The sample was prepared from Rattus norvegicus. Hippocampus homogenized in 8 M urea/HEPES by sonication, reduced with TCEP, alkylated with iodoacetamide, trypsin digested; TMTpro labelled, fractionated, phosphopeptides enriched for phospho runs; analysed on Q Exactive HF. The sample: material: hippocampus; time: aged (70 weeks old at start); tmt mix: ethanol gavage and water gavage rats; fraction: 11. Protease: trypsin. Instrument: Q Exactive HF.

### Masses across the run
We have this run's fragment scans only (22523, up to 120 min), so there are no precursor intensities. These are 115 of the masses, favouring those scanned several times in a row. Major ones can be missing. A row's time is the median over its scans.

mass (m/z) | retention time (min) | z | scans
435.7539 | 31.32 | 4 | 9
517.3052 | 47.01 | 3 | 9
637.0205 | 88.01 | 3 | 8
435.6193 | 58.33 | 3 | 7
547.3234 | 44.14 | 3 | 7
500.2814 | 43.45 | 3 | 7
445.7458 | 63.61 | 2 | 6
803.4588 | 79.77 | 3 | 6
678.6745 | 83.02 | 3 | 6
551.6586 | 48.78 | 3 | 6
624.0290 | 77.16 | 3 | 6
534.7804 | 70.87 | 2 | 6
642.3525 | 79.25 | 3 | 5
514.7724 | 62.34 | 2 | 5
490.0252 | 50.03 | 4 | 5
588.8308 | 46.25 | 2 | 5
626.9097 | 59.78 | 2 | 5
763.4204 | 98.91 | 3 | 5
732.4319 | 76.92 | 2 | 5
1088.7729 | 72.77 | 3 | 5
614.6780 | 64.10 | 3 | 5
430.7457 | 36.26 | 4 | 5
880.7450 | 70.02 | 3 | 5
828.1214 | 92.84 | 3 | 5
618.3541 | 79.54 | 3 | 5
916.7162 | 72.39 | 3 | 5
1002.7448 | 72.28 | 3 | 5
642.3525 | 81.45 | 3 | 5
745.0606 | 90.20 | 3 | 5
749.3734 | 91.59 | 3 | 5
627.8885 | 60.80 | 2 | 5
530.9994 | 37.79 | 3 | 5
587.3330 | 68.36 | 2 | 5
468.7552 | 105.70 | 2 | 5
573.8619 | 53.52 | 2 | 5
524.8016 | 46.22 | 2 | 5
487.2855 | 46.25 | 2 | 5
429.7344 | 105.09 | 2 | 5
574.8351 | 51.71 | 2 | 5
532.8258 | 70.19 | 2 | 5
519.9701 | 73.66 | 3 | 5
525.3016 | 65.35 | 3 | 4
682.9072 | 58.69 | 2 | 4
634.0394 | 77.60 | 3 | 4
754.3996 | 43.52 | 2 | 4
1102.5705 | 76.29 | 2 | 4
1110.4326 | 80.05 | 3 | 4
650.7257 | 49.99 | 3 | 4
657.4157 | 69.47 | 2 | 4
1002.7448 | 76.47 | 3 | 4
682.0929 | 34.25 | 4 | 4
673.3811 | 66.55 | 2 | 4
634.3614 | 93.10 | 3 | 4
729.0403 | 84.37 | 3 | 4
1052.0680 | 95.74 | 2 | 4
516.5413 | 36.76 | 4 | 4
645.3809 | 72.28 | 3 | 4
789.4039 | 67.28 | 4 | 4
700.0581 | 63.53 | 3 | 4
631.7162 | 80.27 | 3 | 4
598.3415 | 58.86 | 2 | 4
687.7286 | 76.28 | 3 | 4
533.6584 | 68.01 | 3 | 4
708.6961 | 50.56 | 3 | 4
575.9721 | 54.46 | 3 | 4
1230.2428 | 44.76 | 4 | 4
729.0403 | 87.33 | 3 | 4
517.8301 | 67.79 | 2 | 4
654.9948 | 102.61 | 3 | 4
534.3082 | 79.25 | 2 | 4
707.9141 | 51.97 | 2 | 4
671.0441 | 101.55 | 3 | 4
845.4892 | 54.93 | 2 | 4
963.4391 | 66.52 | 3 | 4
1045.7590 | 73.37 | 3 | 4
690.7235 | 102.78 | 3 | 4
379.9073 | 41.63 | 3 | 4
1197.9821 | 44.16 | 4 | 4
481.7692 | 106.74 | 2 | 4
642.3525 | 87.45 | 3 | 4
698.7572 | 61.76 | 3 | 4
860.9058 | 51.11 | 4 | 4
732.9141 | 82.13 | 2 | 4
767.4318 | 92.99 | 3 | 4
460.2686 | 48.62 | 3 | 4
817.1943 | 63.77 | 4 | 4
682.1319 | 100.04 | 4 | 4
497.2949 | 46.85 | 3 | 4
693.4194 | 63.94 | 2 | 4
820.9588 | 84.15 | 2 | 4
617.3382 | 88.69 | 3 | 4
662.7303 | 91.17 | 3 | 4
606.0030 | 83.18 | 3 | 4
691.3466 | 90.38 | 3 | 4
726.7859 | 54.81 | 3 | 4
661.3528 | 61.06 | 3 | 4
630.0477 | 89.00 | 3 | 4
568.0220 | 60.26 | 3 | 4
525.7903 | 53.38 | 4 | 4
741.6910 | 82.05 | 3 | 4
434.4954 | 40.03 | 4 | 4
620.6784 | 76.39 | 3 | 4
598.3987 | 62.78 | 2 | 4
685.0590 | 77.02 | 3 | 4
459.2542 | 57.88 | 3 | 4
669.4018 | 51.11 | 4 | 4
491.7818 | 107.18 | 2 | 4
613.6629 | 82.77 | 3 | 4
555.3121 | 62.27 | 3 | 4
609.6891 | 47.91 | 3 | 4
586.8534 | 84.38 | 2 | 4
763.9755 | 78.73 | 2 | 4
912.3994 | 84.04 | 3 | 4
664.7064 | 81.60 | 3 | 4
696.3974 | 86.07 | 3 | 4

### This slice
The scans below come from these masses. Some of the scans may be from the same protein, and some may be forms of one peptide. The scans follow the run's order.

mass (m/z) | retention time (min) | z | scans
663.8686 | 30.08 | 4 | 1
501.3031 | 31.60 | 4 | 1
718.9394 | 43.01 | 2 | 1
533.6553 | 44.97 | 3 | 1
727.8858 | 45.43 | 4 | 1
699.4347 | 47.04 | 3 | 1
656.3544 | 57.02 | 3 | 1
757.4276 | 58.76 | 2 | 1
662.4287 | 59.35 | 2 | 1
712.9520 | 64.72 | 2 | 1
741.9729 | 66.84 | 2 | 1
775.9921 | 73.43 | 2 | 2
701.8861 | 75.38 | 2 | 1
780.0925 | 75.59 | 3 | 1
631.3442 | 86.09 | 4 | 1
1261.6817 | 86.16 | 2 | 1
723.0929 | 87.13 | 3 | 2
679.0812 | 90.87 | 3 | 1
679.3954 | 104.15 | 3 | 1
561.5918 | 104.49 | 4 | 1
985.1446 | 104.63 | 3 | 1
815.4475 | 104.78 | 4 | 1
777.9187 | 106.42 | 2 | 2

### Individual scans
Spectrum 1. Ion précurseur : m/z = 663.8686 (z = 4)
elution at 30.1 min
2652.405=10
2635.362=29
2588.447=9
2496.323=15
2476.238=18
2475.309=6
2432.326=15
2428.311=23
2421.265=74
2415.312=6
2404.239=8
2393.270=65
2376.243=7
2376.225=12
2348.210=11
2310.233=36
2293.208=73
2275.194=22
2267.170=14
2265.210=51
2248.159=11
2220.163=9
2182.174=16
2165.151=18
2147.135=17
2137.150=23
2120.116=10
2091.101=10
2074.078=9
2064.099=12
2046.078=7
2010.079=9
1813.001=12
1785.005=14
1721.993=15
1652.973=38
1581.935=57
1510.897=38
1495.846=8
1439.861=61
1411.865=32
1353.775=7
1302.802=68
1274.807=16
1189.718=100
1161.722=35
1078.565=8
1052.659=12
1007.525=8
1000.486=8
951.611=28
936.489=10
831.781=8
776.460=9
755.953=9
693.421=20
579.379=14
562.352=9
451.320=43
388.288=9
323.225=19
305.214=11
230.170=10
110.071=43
Putative peptide: [TMTpro]-K[TMTpro]VDTHIHAAAC[Carbamidomethyl]M[Oxidation]NQK[TMTpro]
Est. probability: 99%
Ions assigned: 110.071 -> H immonium | 305.214 -> cleaved tag | 451.320 -> y1 | 562.352 -> y2-17 | 579.379 -> y2 | 693.421 -> y3 | 755.953 -> b8(2+) | 776.460 -> y4-64 | 936.489 -> y5-64 | 951.611 -> b3 | 1000.486 -> y5 | 1007.525 -> y6-64 | 1052.659 -> b4 | 1078.565 -> y7-64 | 1161.722 -> a5 | 1189.718 -> b5 | 1274.807 -> a6 | 1302.802 -> b6 | 1411.865 -> a7 | 1439.861 -> b7 | 1510.897 -> b8 | 1581.935 -> b9 | 1652.973 -> b10 | 1785.005 -> a11 | 1813.001 -> b11 | 2010.079 -> b13-64 | 2046.078 -> a13 | 2074.078 -> b13

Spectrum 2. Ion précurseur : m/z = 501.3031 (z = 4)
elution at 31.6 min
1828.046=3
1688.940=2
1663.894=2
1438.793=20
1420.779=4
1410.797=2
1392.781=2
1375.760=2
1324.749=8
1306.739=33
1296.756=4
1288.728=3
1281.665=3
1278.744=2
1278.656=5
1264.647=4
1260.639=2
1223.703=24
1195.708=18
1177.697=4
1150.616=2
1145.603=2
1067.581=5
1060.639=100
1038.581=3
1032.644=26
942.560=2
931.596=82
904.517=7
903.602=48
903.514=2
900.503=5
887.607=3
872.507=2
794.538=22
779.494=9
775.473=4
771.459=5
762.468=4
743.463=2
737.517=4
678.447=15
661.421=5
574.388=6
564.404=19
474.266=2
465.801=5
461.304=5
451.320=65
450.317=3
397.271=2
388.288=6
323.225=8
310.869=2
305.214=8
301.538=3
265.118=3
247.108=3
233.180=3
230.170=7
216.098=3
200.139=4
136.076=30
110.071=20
Putative peptide: [TMTpro]-K[TMTpro]GHEYTNIK[TMTpro]
Est. probability: 99%
Ions assigned: 110.071 -> H immonium | 136.076 -> Y immonium | 216.098 -> internal TN | 247.108 -> internal YT-18 | 265.118 -> internal YT | 305.214 -> cleaved tag | 451.320 -> y1 | 564.404 -> y2 | 661.421 -> y3-17 | 678.447 -> y3 | 737.517 -> b1 | 762.468 -> y4-17 | 779.494 -> y4 | 794.538 -> b2 | 903.602 -> a3 | 931.596 -> b3 | 942.560 -> y5 | 1032.644 -> a4 | 1060.639 -> b4 | 1195.708 -> a5 | 1223.703 -> b5 | 1296.756 -> a6 | 1306.739 -> b6-18 | 1324.749 -> b6 | 1410.797 -> a7 | 1420.779 -> b7-18 | 1438.793 -> b7

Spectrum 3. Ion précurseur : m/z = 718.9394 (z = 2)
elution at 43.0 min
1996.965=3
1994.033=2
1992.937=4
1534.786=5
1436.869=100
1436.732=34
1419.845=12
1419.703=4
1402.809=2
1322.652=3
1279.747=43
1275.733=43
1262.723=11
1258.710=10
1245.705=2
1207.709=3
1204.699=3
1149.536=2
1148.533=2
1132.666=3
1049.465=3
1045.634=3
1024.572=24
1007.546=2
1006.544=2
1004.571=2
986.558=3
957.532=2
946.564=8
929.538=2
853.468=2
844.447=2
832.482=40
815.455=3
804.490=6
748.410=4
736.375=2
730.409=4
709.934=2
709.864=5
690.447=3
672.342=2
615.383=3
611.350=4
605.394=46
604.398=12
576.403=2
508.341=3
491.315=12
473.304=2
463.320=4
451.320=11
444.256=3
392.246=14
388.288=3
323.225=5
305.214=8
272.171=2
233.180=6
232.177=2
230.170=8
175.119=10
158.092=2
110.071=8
Putative peptide: [TMTpro]-SVLNNPGK[TMTpro]
Est. probability: 99%
Ions assigned: 305.214 -> cleaved tag | 392.246 -> b1 | 451.320 -> y1 | 463.320 -> a2 | 473.304 -> b2-18 | 491.315 -> b2 | 508.341 -> y2 | 576.403 -> a3 | 604.398 -> b3 | 605.394 -> y3 | 709.934 -> p-18(2+) | 804.490 -> a5 | 815.455 -> b5-17 | 832.482 -> b5 | 929.538 -> b6 | 946.564 -> y6 | 986.558 -> b7 | 1045.634 -> y7 | 1436.869 -> p

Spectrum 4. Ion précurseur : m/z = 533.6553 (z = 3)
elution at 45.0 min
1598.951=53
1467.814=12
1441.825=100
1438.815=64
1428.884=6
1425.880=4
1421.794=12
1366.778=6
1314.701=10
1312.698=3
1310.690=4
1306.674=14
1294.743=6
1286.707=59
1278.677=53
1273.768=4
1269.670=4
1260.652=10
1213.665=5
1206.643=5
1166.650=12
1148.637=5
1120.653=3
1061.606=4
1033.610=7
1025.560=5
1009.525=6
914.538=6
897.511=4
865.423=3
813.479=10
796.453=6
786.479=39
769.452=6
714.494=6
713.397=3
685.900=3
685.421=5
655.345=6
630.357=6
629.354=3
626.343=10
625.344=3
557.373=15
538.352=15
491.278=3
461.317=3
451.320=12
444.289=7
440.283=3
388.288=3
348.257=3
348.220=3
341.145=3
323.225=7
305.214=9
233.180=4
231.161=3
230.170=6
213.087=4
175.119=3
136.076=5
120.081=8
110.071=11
Putative peptide: [TMTpro]-RLPDQFSK[TMTpro]
Est. probability: 99%
Ions assigned: 120.081 -> F immonium | 231.161 -> b1(2+) | 305.214 -> cleaved tag | 341.145 -> internal PDQ | 451.320 -> y1 | 461.317 -> b1 | 538.352 -> y2 | 557.373 -> b2-17 | 685.421 -> y3 | 769.452 -> b4-17 | 786.479 -> b4 | 796.453 -> y4-17 | 813.479 -> y4 | 897.511 -> b5-17 | 914.538 -> b5 | 1025.560 -> y6 | 1033.610 -> a6 | 1061.606 -> b6 | 1148.637 -> b7 | 1598.951 -> p

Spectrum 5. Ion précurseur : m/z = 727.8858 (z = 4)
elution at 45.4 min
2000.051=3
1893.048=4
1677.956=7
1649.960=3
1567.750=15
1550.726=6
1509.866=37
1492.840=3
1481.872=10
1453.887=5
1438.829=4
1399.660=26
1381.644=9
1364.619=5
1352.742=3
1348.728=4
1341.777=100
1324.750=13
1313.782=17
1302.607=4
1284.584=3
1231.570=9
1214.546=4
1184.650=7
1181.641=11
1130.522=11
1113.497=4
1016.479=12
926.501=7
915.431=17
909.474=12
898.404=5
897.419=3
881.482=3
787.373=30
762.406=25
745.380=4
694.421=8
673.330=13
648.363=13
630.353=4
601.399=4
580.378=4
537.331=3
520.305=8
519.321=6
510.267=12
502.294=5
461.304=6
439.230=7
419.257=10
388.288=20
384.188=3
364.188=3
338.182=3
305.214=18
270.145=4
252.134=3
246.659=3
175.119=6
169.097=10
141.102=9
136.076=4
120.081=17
Putative peptide: [TMTpro]-NTQNFK[TMTpro]PAPATNTQNYATYR
Est. probability: 99%
Ions assigned: 120.081 -> F immonium | 136.076 -> Y immonium | 141.102 -> internal PA-28 | 169.097 -> internal PA | 175.119 -> y1 | 252.134 -> internal PAT-18 | 270.145 -> internal PAT | 305.214 -> cleaved tag | 338.182 -> y2 | 384.188 -> internal PATN | 419.257 -> b1 | 439.230 -> y3 | 502.294 -> b2-18 | 510.267 -> y4 | 520.305 -> b2 | 580.378 -> internal FK[TMTpro] | 601.399 -> internal K[TMTpro]PA | 630.353 -> b3-18 | 648.363 -> b3 | 673.330 -> y5 | 694.421 -> internal NFK[TMTpro] | 745.380 -> b4-17 | 762.406 -> b4 | 787.373 -> y6 | 881.482 -> a5 | 897.419 -> y7-18 | 898.404 -> y7-17 | 909.474 -> b5 | 915.431 -> y7 | 1016.479 -> y8 | 1113.497 -> y9-17 | 1130.522 -> y9 | 1214.546 -> y10-17 | 1231.570 -> y10 | 1302.607 -> y11 | 1313.782 -> a6 | 1324.750 -> b6-17 | 1341.777 -> b6 | 1381.644 -> y12-18 | 1399.660 -> y12 | 1438.829 -> b7 | 1481.872 -> a8 | 1492.840 -> b8-17 | 1509.866 -> b8 | 1550.726 -> y14-17 | 1567.750 -> y14 | 1649.960 -> a10 | 1677.956 -> b10 | 1893.048 -> b12 | 2000.051 -> y15

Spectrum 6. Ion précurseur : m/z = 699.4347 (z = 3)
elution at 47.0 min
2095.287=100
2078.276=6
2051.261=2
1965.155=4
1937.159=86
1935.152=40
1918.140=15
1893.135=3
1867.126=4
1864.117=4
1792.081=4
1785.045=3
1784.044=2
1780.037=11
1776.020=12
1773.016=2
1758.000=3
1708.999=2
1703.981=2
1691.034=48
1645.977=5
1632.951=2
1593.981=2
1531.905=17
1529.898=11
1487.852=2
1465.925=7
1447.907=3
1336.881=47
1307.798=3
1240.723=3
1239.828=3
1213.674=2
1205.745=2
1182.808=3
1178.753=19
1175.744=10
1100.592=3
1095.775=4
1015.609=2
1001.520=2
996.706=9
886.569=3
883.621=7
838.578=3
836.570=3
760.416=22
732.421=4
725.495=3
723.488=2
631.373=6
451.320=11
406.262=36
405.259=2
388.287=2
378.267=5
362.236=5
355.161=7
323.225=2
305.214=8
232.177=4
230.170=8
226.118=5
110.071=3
Putative peptide: [TMTpro]-TPQEPGSVLK[TMTpro]K[TMTpro]
Est. probability: 99%
Ions assigned: 305.214 -> cleaved tag | 355.161 -> internal PQE | 378.267 -> a1 | 406.262 -> b1 | 451.320 -> y1 | 631.373 -> b3 | 732.421 -> a4 | 760.416 -> b4 | 883.621 -> y2 | 886.569 -> internal PGSVLK[TMTpro] | 996.706 -> y3 | 1001.520 -> b7 | 1095.775 -> y4 | 1100.592 -> b8 | 1182.808 -> y5 | 1213.674 -> b9 | 1239.828 -> y6 | 1336.881 -> y7 | 1447.907 -> y8-18 | 1465.925 -> y8 | 1593.981 -> y9 | 1645.977 -> b10 | 1691.034 -> y10

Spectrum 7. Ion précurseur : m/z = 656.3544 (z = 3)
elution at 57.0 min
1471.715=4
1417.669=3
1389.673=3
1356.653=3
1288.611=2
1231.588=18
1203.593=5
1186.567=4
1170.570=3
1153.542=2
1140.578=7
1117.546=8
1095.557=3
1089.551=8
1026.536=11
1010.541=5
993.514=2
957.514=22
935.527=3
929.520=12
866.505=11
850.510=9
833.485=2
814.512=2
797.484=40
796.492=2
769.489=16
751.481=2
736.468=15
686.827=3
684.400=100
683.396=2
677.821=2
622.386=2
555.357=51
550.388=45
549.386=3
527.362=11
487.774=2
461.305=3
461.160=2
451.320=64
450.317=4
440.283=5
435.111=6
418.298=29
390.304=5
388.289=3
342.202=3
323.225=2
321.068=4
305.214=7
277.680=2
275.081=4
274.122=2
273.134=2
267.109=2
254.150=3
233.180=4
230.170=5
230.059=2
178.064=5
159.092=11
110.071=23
Putative peptide: [TMTpro]-LHEIC[Carbamidomethyl]C[Carbamidomethyl]NWVK[TMTpro]
Est. probability: 99%
Ions assigned: 110.071 -> H immonium | 159.092 -> W immonium | 267.109 -> internal HE | 274.122 -> internal IC[Carbamidomethyl] | 275.081 -> internal C[Carbamidomethyl]N | 305.214 -> cleaved tag | 321.068 -> internal C[Carbamidomethyl]C[Carbamidomethyl] | 390.304 -> a1 | 418.298 -> b1 | 435.111 -> internal C[Carbamidomethyl]C[Carbamidomethyl]N | 451.320 -> y1 | 461.160 -> internal C[Carbamidomethyl]NW | 527.362 -> a2 | 550.388 -> y2 | 555.357 -> b2 | 684.400 -> b3 | 736.468 -> y3 | 769.489 -> a4 | 797.484 -> b4 | 833.485 -> y4-17 | 850.510 -> y4 | 929.520 -> a5 | 957.514 -> b5 | 993.514 -> y5-17 | 1010.541 -> y5 | 1089.551 -> a6 | 1117.546 -> b6 | 1153.542 -> y6-17 | 1170.570 -> y6 | 1203.593 -> a7 | 1231.588 -> b7 | 1389.673 -> a8 | 1417.669 -> b8

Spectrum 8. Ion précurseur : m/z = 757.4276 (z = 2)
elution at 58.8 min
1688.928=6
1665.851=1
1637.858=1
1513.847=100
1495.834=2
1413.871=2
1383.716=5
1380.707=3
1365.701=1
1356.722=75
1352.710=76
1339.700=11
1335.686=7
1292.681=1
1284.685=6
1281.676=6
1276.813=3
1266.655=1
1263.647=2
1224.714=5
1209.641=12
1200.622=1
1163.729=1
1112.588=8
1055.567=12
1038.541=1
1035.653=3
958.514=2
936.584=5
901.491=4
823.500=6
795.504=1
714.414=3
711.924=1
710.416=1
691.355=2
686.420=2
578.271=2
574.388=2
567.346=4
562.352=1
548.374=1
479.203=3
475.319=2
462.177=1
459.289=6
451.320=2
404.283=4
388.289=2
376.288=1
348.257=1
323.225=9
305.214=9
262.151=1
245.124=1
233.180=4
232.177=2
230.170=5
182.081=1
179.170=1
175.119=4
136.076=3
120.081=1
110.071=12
Putative peptide: [TMTpro]-PGPGPLLVGC[Carbamidomethyl]SR
Est. probability: 90%
Ions assigned: 175.119 -> y1 | 245.124 -> y2-17 | 262.151 -> y2 | 305.214 -> cleaved tag | 459.289 -> b2 | 462.177 -> y4-17 | 479.203 -> y4 | 578.271 -> y5 | 691.355 -> y6 | 710.416 -> b5 | 795.504 -> a6 | 823.500 -> b6 | 901.491 -> y8 | 936.584 -> b7 | 958.514 -> y9 | 1035.653 -> b8 | 1038.541 -> y10-17 | 1055.567 -> y10 | 1112.588 -> y11 | 1513.847 -> p

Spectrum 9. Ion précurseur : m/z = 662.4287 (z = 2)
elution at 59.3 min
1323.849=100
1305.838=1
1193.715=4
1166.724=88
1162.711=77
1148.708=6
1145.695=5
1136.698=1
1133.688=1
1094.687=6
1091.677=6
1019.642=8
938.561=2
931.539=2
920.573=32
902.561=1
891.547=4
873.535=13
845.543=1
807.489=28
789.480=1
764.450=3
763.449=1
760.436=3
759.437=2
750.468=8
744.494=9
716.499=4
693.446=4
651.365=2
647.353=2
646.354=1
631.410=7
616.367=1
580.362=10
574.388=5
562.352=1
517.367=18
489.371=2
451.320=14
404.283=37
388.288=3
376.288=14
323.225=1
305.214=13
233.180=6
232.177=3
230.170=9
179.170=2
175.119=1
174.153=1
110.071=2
Putative peptide: [TMTpro]-VIGGLEK[TMTpro]
Est. probability: 99%
Ions assigned: 305.214 -> cleaved tag | 376.288 -> a1 | 404.283 -> b1 | 451.320 -> y1 | 489.371 -> a2 | 517.367 -> b2 | 562.352 -> y2-18 | 574.388 -> b3 | 580.362 -> y2 | 631.410 -> b4 | 693.446 -> y3 | 716.499 -> a5 | 744.494 -> b5 | 750.468 -> y4 | 789.480 -> y5-18 | 807.489 -> y5 | 845.543 -> a6 | 873.535 -> b6 | 902.561 -> y6-18 | 920.573 -> y6 | 1323.849 -> p

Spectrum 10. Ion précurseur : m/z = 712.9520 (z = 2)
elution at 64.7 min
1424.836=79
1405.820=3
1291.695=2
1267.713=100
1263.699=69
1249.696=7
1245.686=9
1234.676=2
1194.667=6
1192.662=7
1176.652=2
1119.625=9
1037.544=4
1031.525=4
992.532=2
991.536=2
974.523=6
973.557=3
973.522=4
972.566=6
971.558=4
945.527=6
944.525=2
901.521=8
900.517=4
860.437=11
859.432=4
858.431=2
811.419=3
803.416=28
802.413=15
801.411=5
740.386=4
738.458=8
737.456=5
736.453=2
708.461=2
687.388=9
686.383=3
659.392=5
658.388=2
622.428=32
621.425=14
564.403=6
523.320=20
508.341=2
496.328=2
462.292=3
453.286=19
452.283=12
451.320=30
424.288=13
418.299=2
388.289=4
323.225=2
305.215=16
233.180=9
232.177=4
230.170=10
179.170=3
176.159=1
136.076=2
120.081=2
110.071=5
Putative peptide: [TMTpro]-LIGESLGK[TMTpro]
Est. probability: 75%
Next best: [TMTpro]-LADISLGK[TMTpro] (confidence 10%)
Ions assigned, taking the likeliest candidate: 305.215 -> cleaved tag | 418.299 -> b1 | 451.320 -> y1 | 508.341 -> y2 | 621.425 -> y3 | 708.461 -> y4
Apparently also in the isolation window: [TMTpro]-FAYDGLK[TMTpro] [z=2] - 523.320 -> b2 | 564.403 -> y2 | 686.383 -> b3 | 736.453 -> y4 | 801.411 -> b4 | 858.431 -> b5

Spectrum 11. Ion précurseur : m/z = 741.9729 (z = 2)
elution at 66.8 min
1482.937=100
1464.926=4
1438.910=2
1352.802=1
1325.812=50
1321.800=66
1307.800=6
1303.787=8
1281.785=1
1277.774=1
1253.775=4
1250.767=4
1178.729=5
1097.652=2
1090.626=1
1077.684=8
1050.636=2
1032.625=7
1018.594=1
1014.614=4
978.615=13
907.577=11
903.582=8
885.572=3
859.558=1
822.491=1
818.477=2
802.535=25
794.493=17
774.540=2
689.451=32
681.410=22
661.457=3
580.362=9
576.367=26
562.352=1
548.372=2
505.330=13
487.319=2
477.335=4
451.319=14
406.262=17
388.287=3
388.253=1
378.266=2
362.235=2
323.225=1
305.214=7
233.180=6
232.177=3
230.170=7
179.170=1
Putative peptide: [TMTpro]-TVALLTEK[TMTpro]
Est. probability: 99%
Ions assigned: 305.214 -> cleaved tag | 378.266 -> a1 | 406.262 -> b1 | 451.319 -> y1 | 477.335 -> a2 | 487.319 -> b2-18 | 505.330 -> b2 | 548.372 -> a3 | 562.352 -> y2-18 | 576.367 -> b3 | 580.362 -> y2 | 661.457 -> a4 | 681.410 -> y3 | 689.451 -> b4 | 774.540 -> a5 | 794.493 -> y4 | 802.535 -> b5 | 885.572 -> b6-18 | 903.582 -> b6 | 907.577 -> y5 | 978.615 -> y6 | 1014.614 -> b7-18 | 1032.625 -> b7 | 1077.684 -> y7 | 1482.937 -> p

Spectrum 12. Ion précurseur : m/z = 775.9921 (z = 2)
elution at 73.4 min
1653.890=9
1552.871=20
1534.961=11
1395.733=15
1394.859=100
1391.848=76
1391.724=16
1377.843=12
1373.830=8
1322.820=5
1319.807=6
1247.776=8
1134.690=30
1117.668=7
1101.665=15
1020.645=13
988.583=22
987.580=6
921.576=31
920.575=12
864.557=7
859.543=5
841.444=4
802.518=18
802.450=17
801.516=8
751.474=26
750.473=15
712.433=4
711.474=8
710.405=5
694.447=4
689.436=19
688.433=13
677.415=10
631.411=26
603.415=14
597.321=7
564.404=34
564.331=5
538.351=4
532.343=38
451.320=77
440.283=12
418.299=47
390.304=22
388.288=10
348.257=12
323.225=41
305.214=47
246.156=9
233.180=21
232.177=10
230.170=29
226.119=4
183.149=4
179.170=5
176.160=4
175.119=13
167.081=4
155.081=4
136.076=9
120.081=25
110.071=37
Putative peptide: [TMTpro]-INVGIGEIK[TMTpro]
Est. probability: 99%
Ions assigned: 305.214 -> cleaved tag | 390.304 -> a1 | 418.299 -> b1 | 451.320 -> y1 | 532.343 -> b2 | 564.404 -> y2 | 603.415 -> a3 | 631.411 -> b3 | 688.433 -> b4 | 750.473 -> y4 | 801.516 -> b5 | 920.575 -> y6 | 987.580 -> b7

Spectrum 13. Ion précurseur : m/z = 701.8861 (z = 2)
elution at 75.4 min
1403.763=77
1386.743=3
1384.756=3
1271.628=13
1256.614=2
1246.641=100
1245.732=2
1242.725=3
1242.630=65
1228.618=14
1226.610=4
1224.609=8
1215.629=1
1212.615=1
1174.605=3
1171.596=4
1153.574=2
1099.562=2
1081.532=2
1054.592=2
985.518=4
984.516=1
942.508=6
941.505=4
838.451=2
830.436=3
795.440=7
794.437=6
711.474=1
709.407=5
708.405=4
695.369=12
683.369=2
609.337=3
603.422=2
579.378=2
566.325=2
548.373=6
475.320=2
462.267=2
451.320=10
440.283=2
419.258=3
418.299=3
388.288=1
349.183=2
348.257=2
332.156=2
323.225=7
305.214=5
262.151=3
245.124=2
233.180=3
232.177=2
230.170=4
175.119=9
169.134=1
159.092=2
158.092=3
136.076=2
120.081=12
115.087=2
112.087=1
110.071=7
Putative peptide: [TMTpro]-NFEVFLSSR
Est. probability: 90%
Ions assigned: 112.087 -> R-17 immonium | 120.081 -> F immonium | 158.092 -> y1-17 | 175.119 -> y1 | 245.124 -> y2-17 | 262.151 -> y2 | 305.214 -> cleaved tag | 332.156 -> y3-17 | 349.183 -> y3 | 419.258 -> b1 | 462.267 -> y4 | 566.325 -> b2 | 609.337 -> y5 | 695.369 -> b3 | 708.405 -> y6 | 794.437 -> b4 | 941.505 -> b5 | 984.516 -> y8 | 1054.592 -> b6

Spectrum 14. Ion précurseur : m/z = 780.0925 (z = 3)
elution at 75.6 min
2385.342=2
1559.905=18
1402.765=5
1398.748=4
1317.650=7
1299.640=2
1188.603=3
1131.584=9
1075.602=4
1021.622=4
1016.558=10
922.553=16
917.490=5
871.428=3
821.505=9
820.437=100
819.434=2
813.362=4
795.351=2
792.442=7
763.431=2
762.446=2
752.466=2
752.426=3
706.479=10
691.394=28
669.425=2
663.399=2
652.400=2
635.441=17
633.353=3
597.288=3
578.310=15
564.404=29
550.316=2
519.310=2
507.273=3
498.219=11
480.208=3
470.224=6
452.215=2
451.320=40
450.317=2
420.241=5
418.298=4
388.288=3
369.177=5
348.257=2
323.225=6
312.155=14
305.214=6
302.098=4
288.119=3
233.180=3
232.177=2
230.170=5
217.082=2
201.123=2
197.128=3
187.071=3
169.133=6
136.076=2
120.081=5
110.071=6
Putative peptide: [TMTpro]-DSALEPVN[Deamidated]GEVTDAALK[TMTpro]
Est. probability: 99%
Ions assigned: 169.133 -> internal PV-28 | 187.071 -> internal GE | 197.128 -> internal PV | 201.123 -> internal VT | 217.082 -> internal TD | 288.119 -> internal TDA | 302.098 -> internal N[Deamidated]GE | 305.214 -> cleaved tag | 312.155 -> internal PVN[Deamidated] | 369.177 -> internal PVN[Deamidated]G | 420.241 -> b1 | 451.320 -> y1 | 498.219 -> internal PVN[Deamidated]GE | 507.273 -> b2 | 550.316 -> a3 | 564.404 -> y2 | 578.310 -> b3 | 597.288 -> internal PVN[Deamidated]GEV | 635.441 -> y3 | 663.399 -> a4 | 691.394 -> b4 | 706.479 -> y4 | 792.442 -> a5 | 820.437 -> b5 | 821.505 -> y5 | 917.490 -> b6 | 922.553 -> y6 | 1016.558 -> b7 | 1021.622 -> y7 | 1131.584 -> b8 | 1188.603 -> b9 | 1299.640 -> b10-18 | 1317.650 -> b10

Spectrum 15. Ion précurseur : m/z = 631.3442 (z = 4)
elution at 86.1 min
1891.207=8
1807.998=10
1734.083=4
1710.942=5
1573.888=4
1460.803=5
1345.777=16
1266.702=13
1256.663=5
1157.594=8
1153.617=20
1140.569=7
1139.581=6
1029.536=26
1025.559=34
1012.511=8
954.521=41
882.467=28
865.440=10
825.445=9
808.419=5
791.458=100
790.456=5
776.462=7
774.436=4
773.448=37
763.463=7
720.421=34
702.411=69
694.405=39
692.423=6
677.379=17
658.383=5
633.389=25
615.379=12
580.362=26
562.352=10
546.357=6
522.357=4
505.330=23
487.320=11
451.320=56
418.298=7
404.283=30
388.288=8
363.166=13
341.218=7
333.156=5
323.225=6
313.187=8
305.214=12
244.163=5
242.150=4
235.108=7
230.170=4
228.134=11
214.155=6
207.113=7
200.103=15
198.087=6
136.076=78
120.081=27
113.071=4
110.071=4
Putative peptide: [TMTpro]-VTQSAYAQIVQFGMNEK[TMTpro]
Est. probability: 99%
Ions assigned: 120.081 -> F immonium | 136.076 -> Y immonium | 200.103 -> internal AQ | 207.113 -> internal AY-28 | 214.155 -> internal QI-28 | 228.134 -> internal VQ | 235.108 -> internal AY | 242.150 -> internal QI | 305.214 -> cleaved tag | 313.187 -> internal AQI | 333.156 -> internal QFG | 341.218 -> internal QIV | 363.166 -> internal YAQ | 404.283 -> b1 | 451.320 -> y1 | 487.320 -> b2-18 | 505.330 -> b2 | 562.352 -> y2-18 | 580.362 -> y2 | 615.379 -> b3-18 | 633.389 -> b3 | 677.379 -> y3-17 | 692.423 -> a4 | 694.405 -> y3 | 702.411 -> b4-18 | 720.421 -> b4 | 763.463 -> a5 | 773.448 -> b5-18 | 774.436 -> b5-17 | 791.458 -> b5 | 808.419 -> y4-17 | 825.445 -> y4 | 865.440 -> y5-17 | 882.467 -> y5 | 954.521 -> b6 | 1012.511 -> y6-17 | 1025.559 -> b7 | 1029.536 -> y6 | 1139.581 -> y7-18 | 1140.569 -> y7-17 | 1153.617 -> b8 | 1157.594 -> y7 | 1256.663 -> y8 | 1266.702 -> b9

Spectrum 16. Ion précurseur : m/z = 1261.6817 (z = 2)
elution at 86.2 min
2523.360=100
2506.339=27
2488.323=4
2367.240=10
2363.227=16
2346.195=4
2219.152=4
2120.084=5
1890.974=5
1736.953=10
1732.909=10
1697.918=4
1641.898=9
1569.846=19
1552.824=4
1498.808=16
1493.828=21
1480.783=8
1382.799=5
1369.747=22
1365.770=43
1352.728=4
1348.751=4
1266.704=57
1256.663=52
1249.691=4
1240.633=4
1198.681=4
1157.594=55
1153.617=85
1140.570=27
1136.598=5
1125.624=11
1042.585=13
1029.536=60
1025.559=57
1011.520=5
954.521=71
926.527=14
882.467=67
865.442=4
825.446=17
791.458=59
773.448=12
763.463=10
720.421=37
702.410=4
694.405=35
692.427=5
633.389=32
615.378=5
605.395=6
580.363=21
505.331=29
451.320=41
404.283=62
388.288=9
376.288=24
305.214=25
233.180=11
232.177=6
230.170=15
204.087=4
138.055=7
The same neutral mass as scan 15, in a different charge state and at about the same time. Shared peaks include scan 15's y1, y2, y3, y4, y5, y6, y7 and y8.
Putative peptide: [TMTpro]-VTQSAYAQIVQFGMNEK[TMTpro]
Est. probability: 99%
Ions assigned: 305.214 -> cleaved tag | 376.288 -> a1 | 404.283 -> b1 | 451.320 -> y1 | 505.331 -> b2 | 580.363 -> y2 | 605.395 -> a3 | 615.378 -> b3-18 | 633.389 -> b3 | 692.427 -> a4 | 694.405 -> y3 | 702.410 -> b4-18 | 720.421 -> b4 | 763.463 -> a5 | 773.448 -> b5-18 | 791.458 -> b5 | 825.446 -> y4 | 865.442 -> y5-17 | 882.467 -> y5 | 926.527 -> a6 | 954.521 -> b6 | 1011.520 -> y6-18 | 1025.559 -> b7 | 1029.536 -> y6 | 1125.624 -> a8 | 1136.598 -> b8-17 | 1140.570 -> y7-17 | 1153.617 -> b8 | 1157.594 -> y7 | 1256.663 -> y8 | 1266.704 -> b9 | 1348.751 -> b10-17 | 1352.728 -> y9-17 | 1365.770 -> b10 | 1369.747 -> y9 | 1480.783 -> y10-17 | 1493.828 -> b11 | 1697.918 -> b13

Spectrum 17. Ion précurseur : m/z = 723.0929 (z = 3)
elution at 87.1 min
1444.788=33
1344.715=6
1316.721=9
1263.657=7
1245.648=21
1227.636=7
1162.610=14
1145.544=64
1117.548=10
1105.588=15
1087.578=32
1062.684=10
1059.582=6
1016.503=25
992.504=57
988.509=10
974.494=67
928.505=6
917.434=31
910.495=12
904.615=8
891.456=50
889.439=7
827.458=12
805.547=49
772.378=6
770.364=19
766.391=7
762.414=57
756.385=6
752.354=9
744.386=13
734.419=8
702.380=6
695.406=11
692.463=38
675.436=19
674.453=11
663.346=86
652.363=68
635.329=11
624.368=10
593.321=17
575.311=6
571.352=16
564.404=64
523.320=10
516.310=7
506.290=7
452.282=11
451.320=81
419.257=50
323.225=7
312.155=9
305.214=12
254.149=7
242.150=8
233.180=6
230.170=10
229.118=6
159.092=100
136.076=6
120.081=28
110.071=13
Putative peptide: [TMTpro]-NPM[Oxidation]VETLGTVLQLK[TMTpro]
Est. probability: 99%
Ions assigned: 229.118 -> internal VE | 242.150 -> internal LQ | 305.214 -> cleaved tag | 419.257 -> b1 | 451.320 -> y1 | 516.310 -> b2 | 564.404 -> y2 | 663.346 -> b3 | 674.453 -> y3-18 | 675.436 -> y3-17 | 692.463 -> y3 | 734.419 -> a4 | 762.414 -> b4 | 805.547 -> y4 | 827.458 -> b5-64 | 891.456 -> b5 | 904.615 -> y5 | 928.505 -> b6-64 | 974.494 -> b6-18 | 992.504 -> b6 | 1062.684 -> y7 | 1087.578 -> b7-18 | 1105.588 -> b7 | 1162.610 -> b8 | 1245.648 -> b9-18 | 1263.657 -> b9 | 1344.715 -> b10-18

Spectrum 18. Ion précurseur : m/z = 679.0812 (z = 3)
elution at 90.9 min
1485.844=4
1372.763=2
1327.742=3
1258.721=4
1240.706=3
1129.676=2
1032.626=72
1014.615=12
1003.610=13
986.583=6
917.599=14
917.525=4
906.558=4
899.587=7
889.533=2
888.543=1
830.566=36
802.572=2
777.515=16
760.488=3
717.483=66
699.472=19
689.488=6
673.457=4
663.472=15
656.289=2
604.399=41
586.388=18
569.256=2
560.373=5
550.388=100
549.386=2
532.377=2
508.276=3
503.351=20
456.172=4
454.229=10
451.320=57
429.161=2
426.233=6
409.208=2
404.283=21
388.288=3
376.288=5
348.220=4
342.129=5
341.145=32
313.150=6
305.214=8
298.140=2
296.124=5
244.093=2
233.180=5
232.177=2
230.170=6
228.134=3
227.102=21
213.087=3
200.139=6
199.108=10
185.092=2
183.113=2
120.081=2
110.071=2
Putative peptide: [TMTpro]-VVTLLSDPENIVK[TMTpro]
Est. probability: 99%
Ions assigned: 185.092 -> internal DP-28 | 199.108 -> internal PE-28 | 200.139 -> internal NI-28 | 213.087 -> internal DP | 227.102 -> internal PE | 228.134 -> internal NI | 244.093 -> internal EN | 305.214 -> cleaved tag | 341.145 -> internal PEN | 342.129 -> internal DPE | 376.288 -> a1 | 404.283 -> b1 | 429.161 -> internal SDPE | 451.320 -> y1 | 454.229 -> internal PENI | 456.172 -> internal DPEN | 503.351 -> b2 | 532.377 -> y2-18 | 550.388 -> y2 | 586.388 -> b3-18 | 604.399 -> b3 | 663.472 -> y3 | 689.488 -> a4 | 699.472 -> b4-18 | 717.483 -> b4 | 760.488 -> y4-17 | 777.515 -> y4 | 802.572 -> a5 | 830.566 -> b5 | 888.543 -> y5-18 | 889.533 -> y5-17 | 899.587 -> b6-18 | 906.558 -> y5 | 917.599 -> b6 | 986.583 -> y6-17 | 1003.610 -> y6 | 1014.615 -> b7-18 | 1032.626 -> b7 | 1129.676 -> b8 | 1240.706 -> b9-18 | 1258.721 -> b9 | 1372.763 -> b10 | 1485.844 -> b11

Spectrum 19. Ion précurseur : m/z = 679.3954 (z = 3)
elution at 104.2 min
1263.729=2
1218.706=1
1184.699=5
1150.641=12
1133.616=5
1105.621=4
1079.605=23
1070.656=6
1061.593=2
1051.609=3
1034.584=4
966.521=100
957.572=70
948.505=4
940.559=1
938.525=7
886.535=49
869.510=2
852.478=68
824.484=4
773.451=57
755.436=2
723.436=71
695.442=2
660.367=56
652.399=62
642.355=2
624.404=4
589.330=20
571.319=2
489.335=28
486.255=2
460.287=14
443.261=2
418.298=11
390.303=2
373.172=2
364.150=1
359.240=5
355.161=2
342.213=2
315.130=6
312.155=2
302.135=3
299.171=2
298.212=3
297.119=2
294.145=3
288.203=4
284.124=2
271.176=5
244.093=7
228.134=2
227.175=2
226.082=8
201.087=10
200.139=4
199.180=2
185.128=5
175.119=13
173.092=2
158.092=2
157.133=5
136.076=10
Putative peptide: [TMTpro]-LAYAENIALLAETALR
Est. probability: 99%
Ions assigned: 136.076 -> Y immonium | 157.133 -> internal IA-28 | 158.092 -> y1-17 | 173.092 -> internal TA | 175.119 -> y1 | 185.128 -> internal IA | 199.180 -> internal LL-28 | 200.139 -> internal NI-28 | 201.087 -> internal AE | 226.082 -> internal EN-18 | 227.175 -> internal LL | 228.134 -> internal NI | 244.093 -> internal EN | 271.176 -> y2-17 | 284.124 -> internal AET-18 | 288.203 -> y2 | 297.119 -> internal AEN-18 | 298.212 -> internal IAL | 299.171 -> internal NIA | 302.135 -> internal AET | 315.130 -> internal AEN | 342.213 -> y3-17 | 359.240 -> y3 | 364.150 -> internal YAE | 373.172 -> internal AETA | 390.303 -> a1 | 418.298 -> b1 | 443.261 -> y4-17 | 460.287 -> y4 | 489.335 -> b2 | 571.319 -> y5-18 | 589.330 -> y5 | 624.404 -> a3 | 642.355 -> y6-18 | 652.399 -> b3 | 660.367 -> y6 | 695.442 -> a4 | 723.436 -> b4 | 755.436 -> y7-18 | 773.451 -> y7 | 824.484 -> a5 | 852.478 -> b5 | 869.510 -> y8-17 | 886.535 -> y8 | 938.525 -> a6 | 948.505 -> b6-18 | 957.572 -> y9 | 966.521 -> b6 | 1051.609 -> a7 | 1061.593 -> b7-18 | 1070.656 -> y10 | 1079.605 -> b7 | 1133.616 -> b8-17 | 1150.641 -> b8 | 1184.699 -> y11 | 1263.729 -> b9

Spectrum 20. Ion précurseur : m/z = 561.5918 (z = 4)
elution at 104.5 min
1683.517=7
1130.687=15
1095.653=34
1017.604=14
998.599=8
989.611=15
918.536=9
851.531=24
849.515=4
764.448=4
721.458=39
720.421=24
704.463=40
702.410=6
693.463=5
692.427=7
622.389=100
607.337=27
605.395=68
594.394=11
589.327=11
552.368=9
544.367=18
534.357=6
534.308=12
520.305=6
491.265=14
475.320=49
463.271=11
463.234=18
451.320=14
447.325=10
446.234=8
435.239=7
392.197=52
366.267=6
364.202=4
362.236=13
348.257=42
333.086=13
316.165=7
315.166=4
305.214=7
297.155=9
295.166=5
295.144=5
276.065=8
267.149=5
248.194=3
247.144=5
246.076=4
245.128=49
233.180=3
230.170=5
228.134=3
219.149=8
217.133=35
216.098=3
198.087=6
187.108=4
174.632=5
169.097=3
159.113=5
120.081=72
Putative peptide: [TMTpro]-GIFVQSVLPFFVAT[Dehydrated]K[TMTpro]
Est. probability: 75%
Next best: something else (confidence 25%)
Ions assigned: 120.081 -> F immonium | 159.113 -> internal SV-28 | 169.097 -> internal SV-18 | 187.108 -> internal SV | 198.087 -> internal QS-18 | 216.098 -> internal QS | 217.133 -> internal PF-28 | 219.149 -> internal FV-28 | 228.134 -> internal VQ | 245.128 -> internal PF | 247.144 -> internal FV | 267.149 -> internal FF-28 | 295.144 -> internal FF | 297.155 -> internal VQS-18 | 305.214 -> cleaved tag | 315.166 -> internal VQS | 362.236 -> b1 | 392.197 -> internal PFF | 447.325 -> a2 | 451.320 -> y1 | 475.320 -> b2 | 491.265 -> internal PFFV | 534.357 -> y2 | 594.394 -> a3 | 605.395 -> y3 | 622.389 -> b3 | 693.463 -> a4 | 704.463 -> y4 | 721.458 -> b4 | 849.515 -> b5 | 851.531 -> y5 | 918.536 -> b6-18 | 998.599 -> y6 | 1017.604 -> b7-18 | 1095.653 -> y7 | 1130.687 -> b8-18

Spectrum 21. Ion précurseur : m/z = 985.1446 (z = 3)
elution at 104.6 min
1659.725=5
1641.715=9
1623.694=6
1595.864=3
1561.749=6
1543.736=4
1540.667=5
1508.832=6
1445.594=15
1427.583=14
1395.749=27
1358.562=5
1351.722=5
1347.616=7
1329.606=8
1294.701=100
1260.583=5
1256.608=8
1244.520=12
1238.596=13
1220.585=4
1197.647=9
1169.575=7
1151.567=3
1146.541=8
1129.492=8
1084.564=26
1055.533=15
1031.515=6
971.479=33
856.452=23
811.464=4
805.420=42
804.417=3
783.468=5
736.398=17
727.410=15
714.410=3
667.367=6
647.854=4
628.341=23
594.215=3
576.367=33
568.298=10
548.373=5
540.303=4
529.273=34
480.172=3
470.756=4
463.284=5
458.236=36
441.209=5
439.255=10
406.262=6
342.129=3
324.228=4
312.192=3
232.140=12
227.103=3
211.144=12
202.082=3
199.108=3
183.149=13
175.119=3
Putative peptide: [TMTpro]-TGLC[Carbamidomethyl]S[Phospho]PEDNSLTPLLDEVVAPEGR
Est. probability: 99%
Ions assigned: 175.119 -> y1 | 183.149 -> internal PL-28 | 199.108 -> internal TP | 202.082 -> internal NS | 211.144 -> internal PL | 227.103 -> internal PE | 232.140 -> y2 | 312.192 -> internal LTP | 324.228 -> internal PLL | 342.129 -> internal PED | 406.262 -> b1 | 439.255 -> internal PLLD | 441.209 -> y4-17 | 458.236 -> y4 | 463.284 -> b2 | 529.273 -> y5 | 548.373 -> a3 | 568.298 -> internal PLLDE | 576.367 -> b3 | 628.341 -> y6 | 647.854 -> y12(2+) | 667.367 -> internal PLLDEV | 727.410 -> y7 | 736.398 -> b4 | 805.420 -> b5-98 | 856.452 -> y8 | 971.479 -> y9 | 1031.515 -> b7-98 | 1084.564 -> y10 | 1129.492 -> b7 | 1146.541 -> b8-98 | 1197.647 -> y11 | 1244.520 -> b8 | 1260.583 -> b9-98 | 1294.701 -> y12 | 1347.616 -> b10-98 | 1358.562 -> b9 | 1395.749 -> y13 | 1427.583 -> b10-18 | 1445.594 -> b10 | 1508.832 -> y14 | 1540.667 -> b11-18 | 1561.749 -> b12-98 | 1595.864 -> y15 | 1641.715 -> b12-18 | 1659.725 -> b12

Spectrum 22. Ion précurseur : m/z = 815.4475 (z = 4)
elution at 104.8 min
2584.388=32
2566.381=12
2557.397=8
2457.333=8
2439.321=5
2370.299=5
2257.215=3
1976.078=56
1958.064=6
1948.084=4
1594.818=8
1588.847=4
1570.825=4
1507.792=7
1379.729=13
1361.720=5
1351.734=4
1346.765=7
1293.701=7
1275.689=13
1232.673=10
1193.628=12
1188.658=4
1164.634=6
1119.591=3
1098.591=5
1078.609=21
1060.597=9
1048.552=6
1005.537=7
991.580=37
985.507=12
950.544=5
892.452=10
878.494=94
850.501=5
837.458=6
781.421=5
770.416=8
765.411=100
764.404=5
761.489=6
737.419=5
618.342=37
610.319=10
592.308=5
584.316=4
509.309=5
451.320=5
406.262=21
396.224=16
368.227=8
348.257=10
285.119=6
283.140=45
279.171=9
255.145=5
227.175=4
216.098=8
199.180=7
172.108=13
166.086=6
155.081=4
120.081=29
Putative peptide: [TMTpro]-TPDFLLSQSVDQLARPPSLSQPGQLIF
Est. probability: 99%
Ions assigned: 120.081 -> F immonium | 155.081 -> internal PG | 166.086 -> y1 | 199.180 -> internal LL-28 | 216.098 -> internal SQ | 227.175 -> internal LL | 279.171 -> y2 | 283.140 -> internal QPG | 396.224 -> internal PGQL | 406.262 -> b1 | 509.309 -> internal PGQLI | 610.319 -> internal PPSLSQ | 618.342 -> b3 | 737.419 -> a4 | 765.411 -> b4 | 850.501 -> a5 | 878.494 -> b5 | 991.580 -> b6 | 1060.597 -> b7-18 | 1078.609 -> b7 | 1188.658 -> b8-18 | 1275.689 -> b9-18 | 1293.701 -> b9 | 1361.720 -> b23-17(2+) | 1507.792 -> b11 | 1948.084 -> a15 | 1958.064 -> b15-18 | 1976.078 -> b15 | 2257.215 -> b18 | 2370.299 -> b19 | 2439.321 -> b20-18 | 2457.333 -> b20

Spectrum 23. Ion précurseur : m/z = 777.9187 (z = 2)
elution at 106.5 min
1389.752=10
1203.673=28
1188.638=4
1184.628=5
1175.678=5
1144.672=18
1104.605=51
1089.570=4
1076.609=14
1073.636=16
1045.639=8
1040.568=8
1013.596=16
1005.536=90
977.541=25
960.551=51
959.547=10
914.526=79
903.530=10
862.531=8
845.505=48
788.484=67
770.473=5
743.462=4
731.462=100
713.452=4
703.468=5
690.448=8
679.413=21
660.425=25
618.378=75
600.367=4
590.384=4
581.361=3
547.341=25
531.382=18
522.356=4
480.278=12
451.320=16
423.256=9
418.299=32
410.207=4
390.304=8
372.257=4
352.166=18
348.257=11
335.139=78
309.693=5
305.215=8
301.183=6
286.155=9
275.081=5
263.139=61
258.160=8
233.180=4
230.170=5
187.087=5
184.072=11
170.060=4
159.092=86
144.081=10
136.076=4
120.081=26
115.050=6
Putative peptide: [TMTpro]-IEALGGC[Carbamidomethyl]VVWF
Est. probability: 99%
Ions assigned: 115.050 -> internal GG | 120.081 -> F immonium | 159.092 -> W immonium | 258.160 -> internal VW-28 | 275.081 -> internal GGC[Carbamidomethyl] | 286.155 -> internal VW | 305.215 -> cleaved tag | 352.166 -> y2 | 390.304 -> a1 | 418.299 -> b1 | 547.341 -> b2 | 590.384 -> a3 | 600.367 -> b3-18 | 618.378 -> b3 | 703.468 -> a4 | 713.452 -> b4-18 | 731.462 -> b4 | 770.473 -> b5-18 | 788.484 -> b5 | 845.505 -> b6 | 977.541 -> a7 | 1005.536 -> b7 | 1076.609 -> a8 | 1104.605 -> b8 | 1175.678 -> a9 | 1203.673 -> b9 | 1389.752 -> b10

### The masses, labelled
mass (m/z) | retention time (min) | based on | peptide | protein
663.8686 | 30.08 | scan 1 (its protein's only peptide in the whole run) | [TMTpro]-K[TMTpro]VDTHIHAAAC[Carbamidomethyl]M[Oxidation]NQK[TMTpro] | Ampd1 (or a close relative) (rests on one peptide)
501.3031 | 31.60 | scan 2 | [TMTpro]-K[TMTpro]GHEYTNIK[TMTpro] | Ptpn11
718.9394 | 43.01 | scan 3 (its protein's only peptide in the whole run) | [TMTpro]-SVLNNPGK[TMTpro] | Cacnb3 (rests on one peptide)
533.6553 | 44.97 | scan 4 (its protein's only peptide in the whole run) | [TMTpro]-RLPDQFSK[TMTpro] | Rapgef6 (rests on one peptide)
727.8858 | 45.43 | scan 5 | [TMTpro]-NTQNFK[TMTpro]PAPATNTQNYATYR | Gria3
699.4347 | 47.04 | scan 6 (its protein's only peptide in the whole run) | [TMTpro]-TPQEPGSVLK[TMTpro]K[TMTpro] | Gnl1 (rests on one peptide)
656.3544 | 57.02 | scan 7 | [TMTpro]-LHEIC[Carbamidomethyl]C[Carbamidomethyl]NWVK[TMTpro] | Ppm1e
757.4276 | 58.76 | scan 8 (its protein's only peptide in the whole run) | [TMTpro]-PGPGPLLVGC[Carbamidomethyl]SR | Fxr2 (rests on one peptide)
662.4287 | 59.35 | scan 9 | [TMTpro]-VIGGLEK[TMTpro] | Afg3l2
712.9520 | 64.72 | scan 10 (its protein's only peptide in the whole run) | [TMTpro]-LIGESLGK[TMTpro] (uncertain) | Nucleoporin SEH1 (A6IXW2), if the peptide is right (rests on one peptide)
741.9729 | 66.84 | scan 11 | [TMTpro]-TVALLTEK[TMTpro] | Afg3l2
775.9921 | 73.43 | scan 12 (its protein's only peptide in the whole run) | [TMTpro]-INVGIGEIK[TMTpro] | Wls (rests on one peptide)
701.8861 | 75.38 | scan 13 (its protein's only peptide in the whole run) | [TMTpro]-NFEVFLSSR | Kidins220 (rests on one peptide)
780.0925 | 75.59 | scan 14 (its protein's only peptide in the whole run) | [TMTpro]-DSALEPVN[Deamidated]GEVTDAALK[TMTpro] | Fam169a (rests on one peptide)
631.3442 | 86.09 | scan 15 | [TMTpro]-VTQSAYAQIVQFGMNEK[TMTpro] | Afg3l2
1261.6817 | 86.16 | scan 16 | [TMTpro]-VTQSAYAQIVQFGMNEK[TMTpro] | Afg3l2
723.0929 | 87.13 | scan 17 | [TMTpro]-NPM[Oxidation]VETLGTVLQLK[TMTpro] | Ptpn11
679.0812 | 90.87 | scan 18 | [TMTpro]-VVTLLSDPENIVK[TMTpro] | Pik3r4
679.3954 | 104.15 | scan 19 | [TMTpro]-LAYAENIALLAETALR | Pik3r4
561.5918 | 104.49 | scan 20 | [TMTpro]-GIFVQSVLPFFVAT[Dehydrated]K[TMTpro] (uncertain) | Hsd17b12, if the peptide is right
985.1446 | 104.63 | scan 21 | [TMTpro]-TGLC[Carbamidomethyl]S[Phospho]PEDNSLTPLLDEVVAPEGR | Fam171a2
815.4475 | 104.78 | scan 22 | [TMTpro]-TPDFLLSQSVDQLARPPSLSQPGQLIF | Fam171a2
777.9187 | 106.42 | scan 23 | [TMTpro]-IEALGGC[Carbamidomethyl]VVWF | Ppm1e

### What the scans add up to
- Scans 2 and 17: 2 peptides of Tyrosine-protein phosphatase non-receptor type 11 (Ptpn11, P41499). These scans cover residues 200-213 and 538-546 of its 593 residues.
- Scans 7 and 23: 2 peptides of Protein phosphatase 1E (Ppm1e, Q80Z30). These scans cover residues 206-215 and 375-385 of its 750 residues.
- Scans 9, 11, 15 and 16: 3 peptides of AFG3 like matrix AAA peptidase subunit 2 (Afg3l2, F1LN92). These scans cover residues 551-557, 652-668 and 711-718 of its 802 residues.
- Scans 18 and 19: 2 peptides of Phosphoinositide 3-kinase regulatory subunit 4 (Pik3r4, P0C0R5). These scans cover residues 480-495 and 541-553 of its 1358 residues.
- Scans 21 and 22: 2 peptides of Family with sequence similarity 171, member A2 (Fam171a2, D3ZT47). These scans cover residues 494-520 and 735-758 of its 822 residues.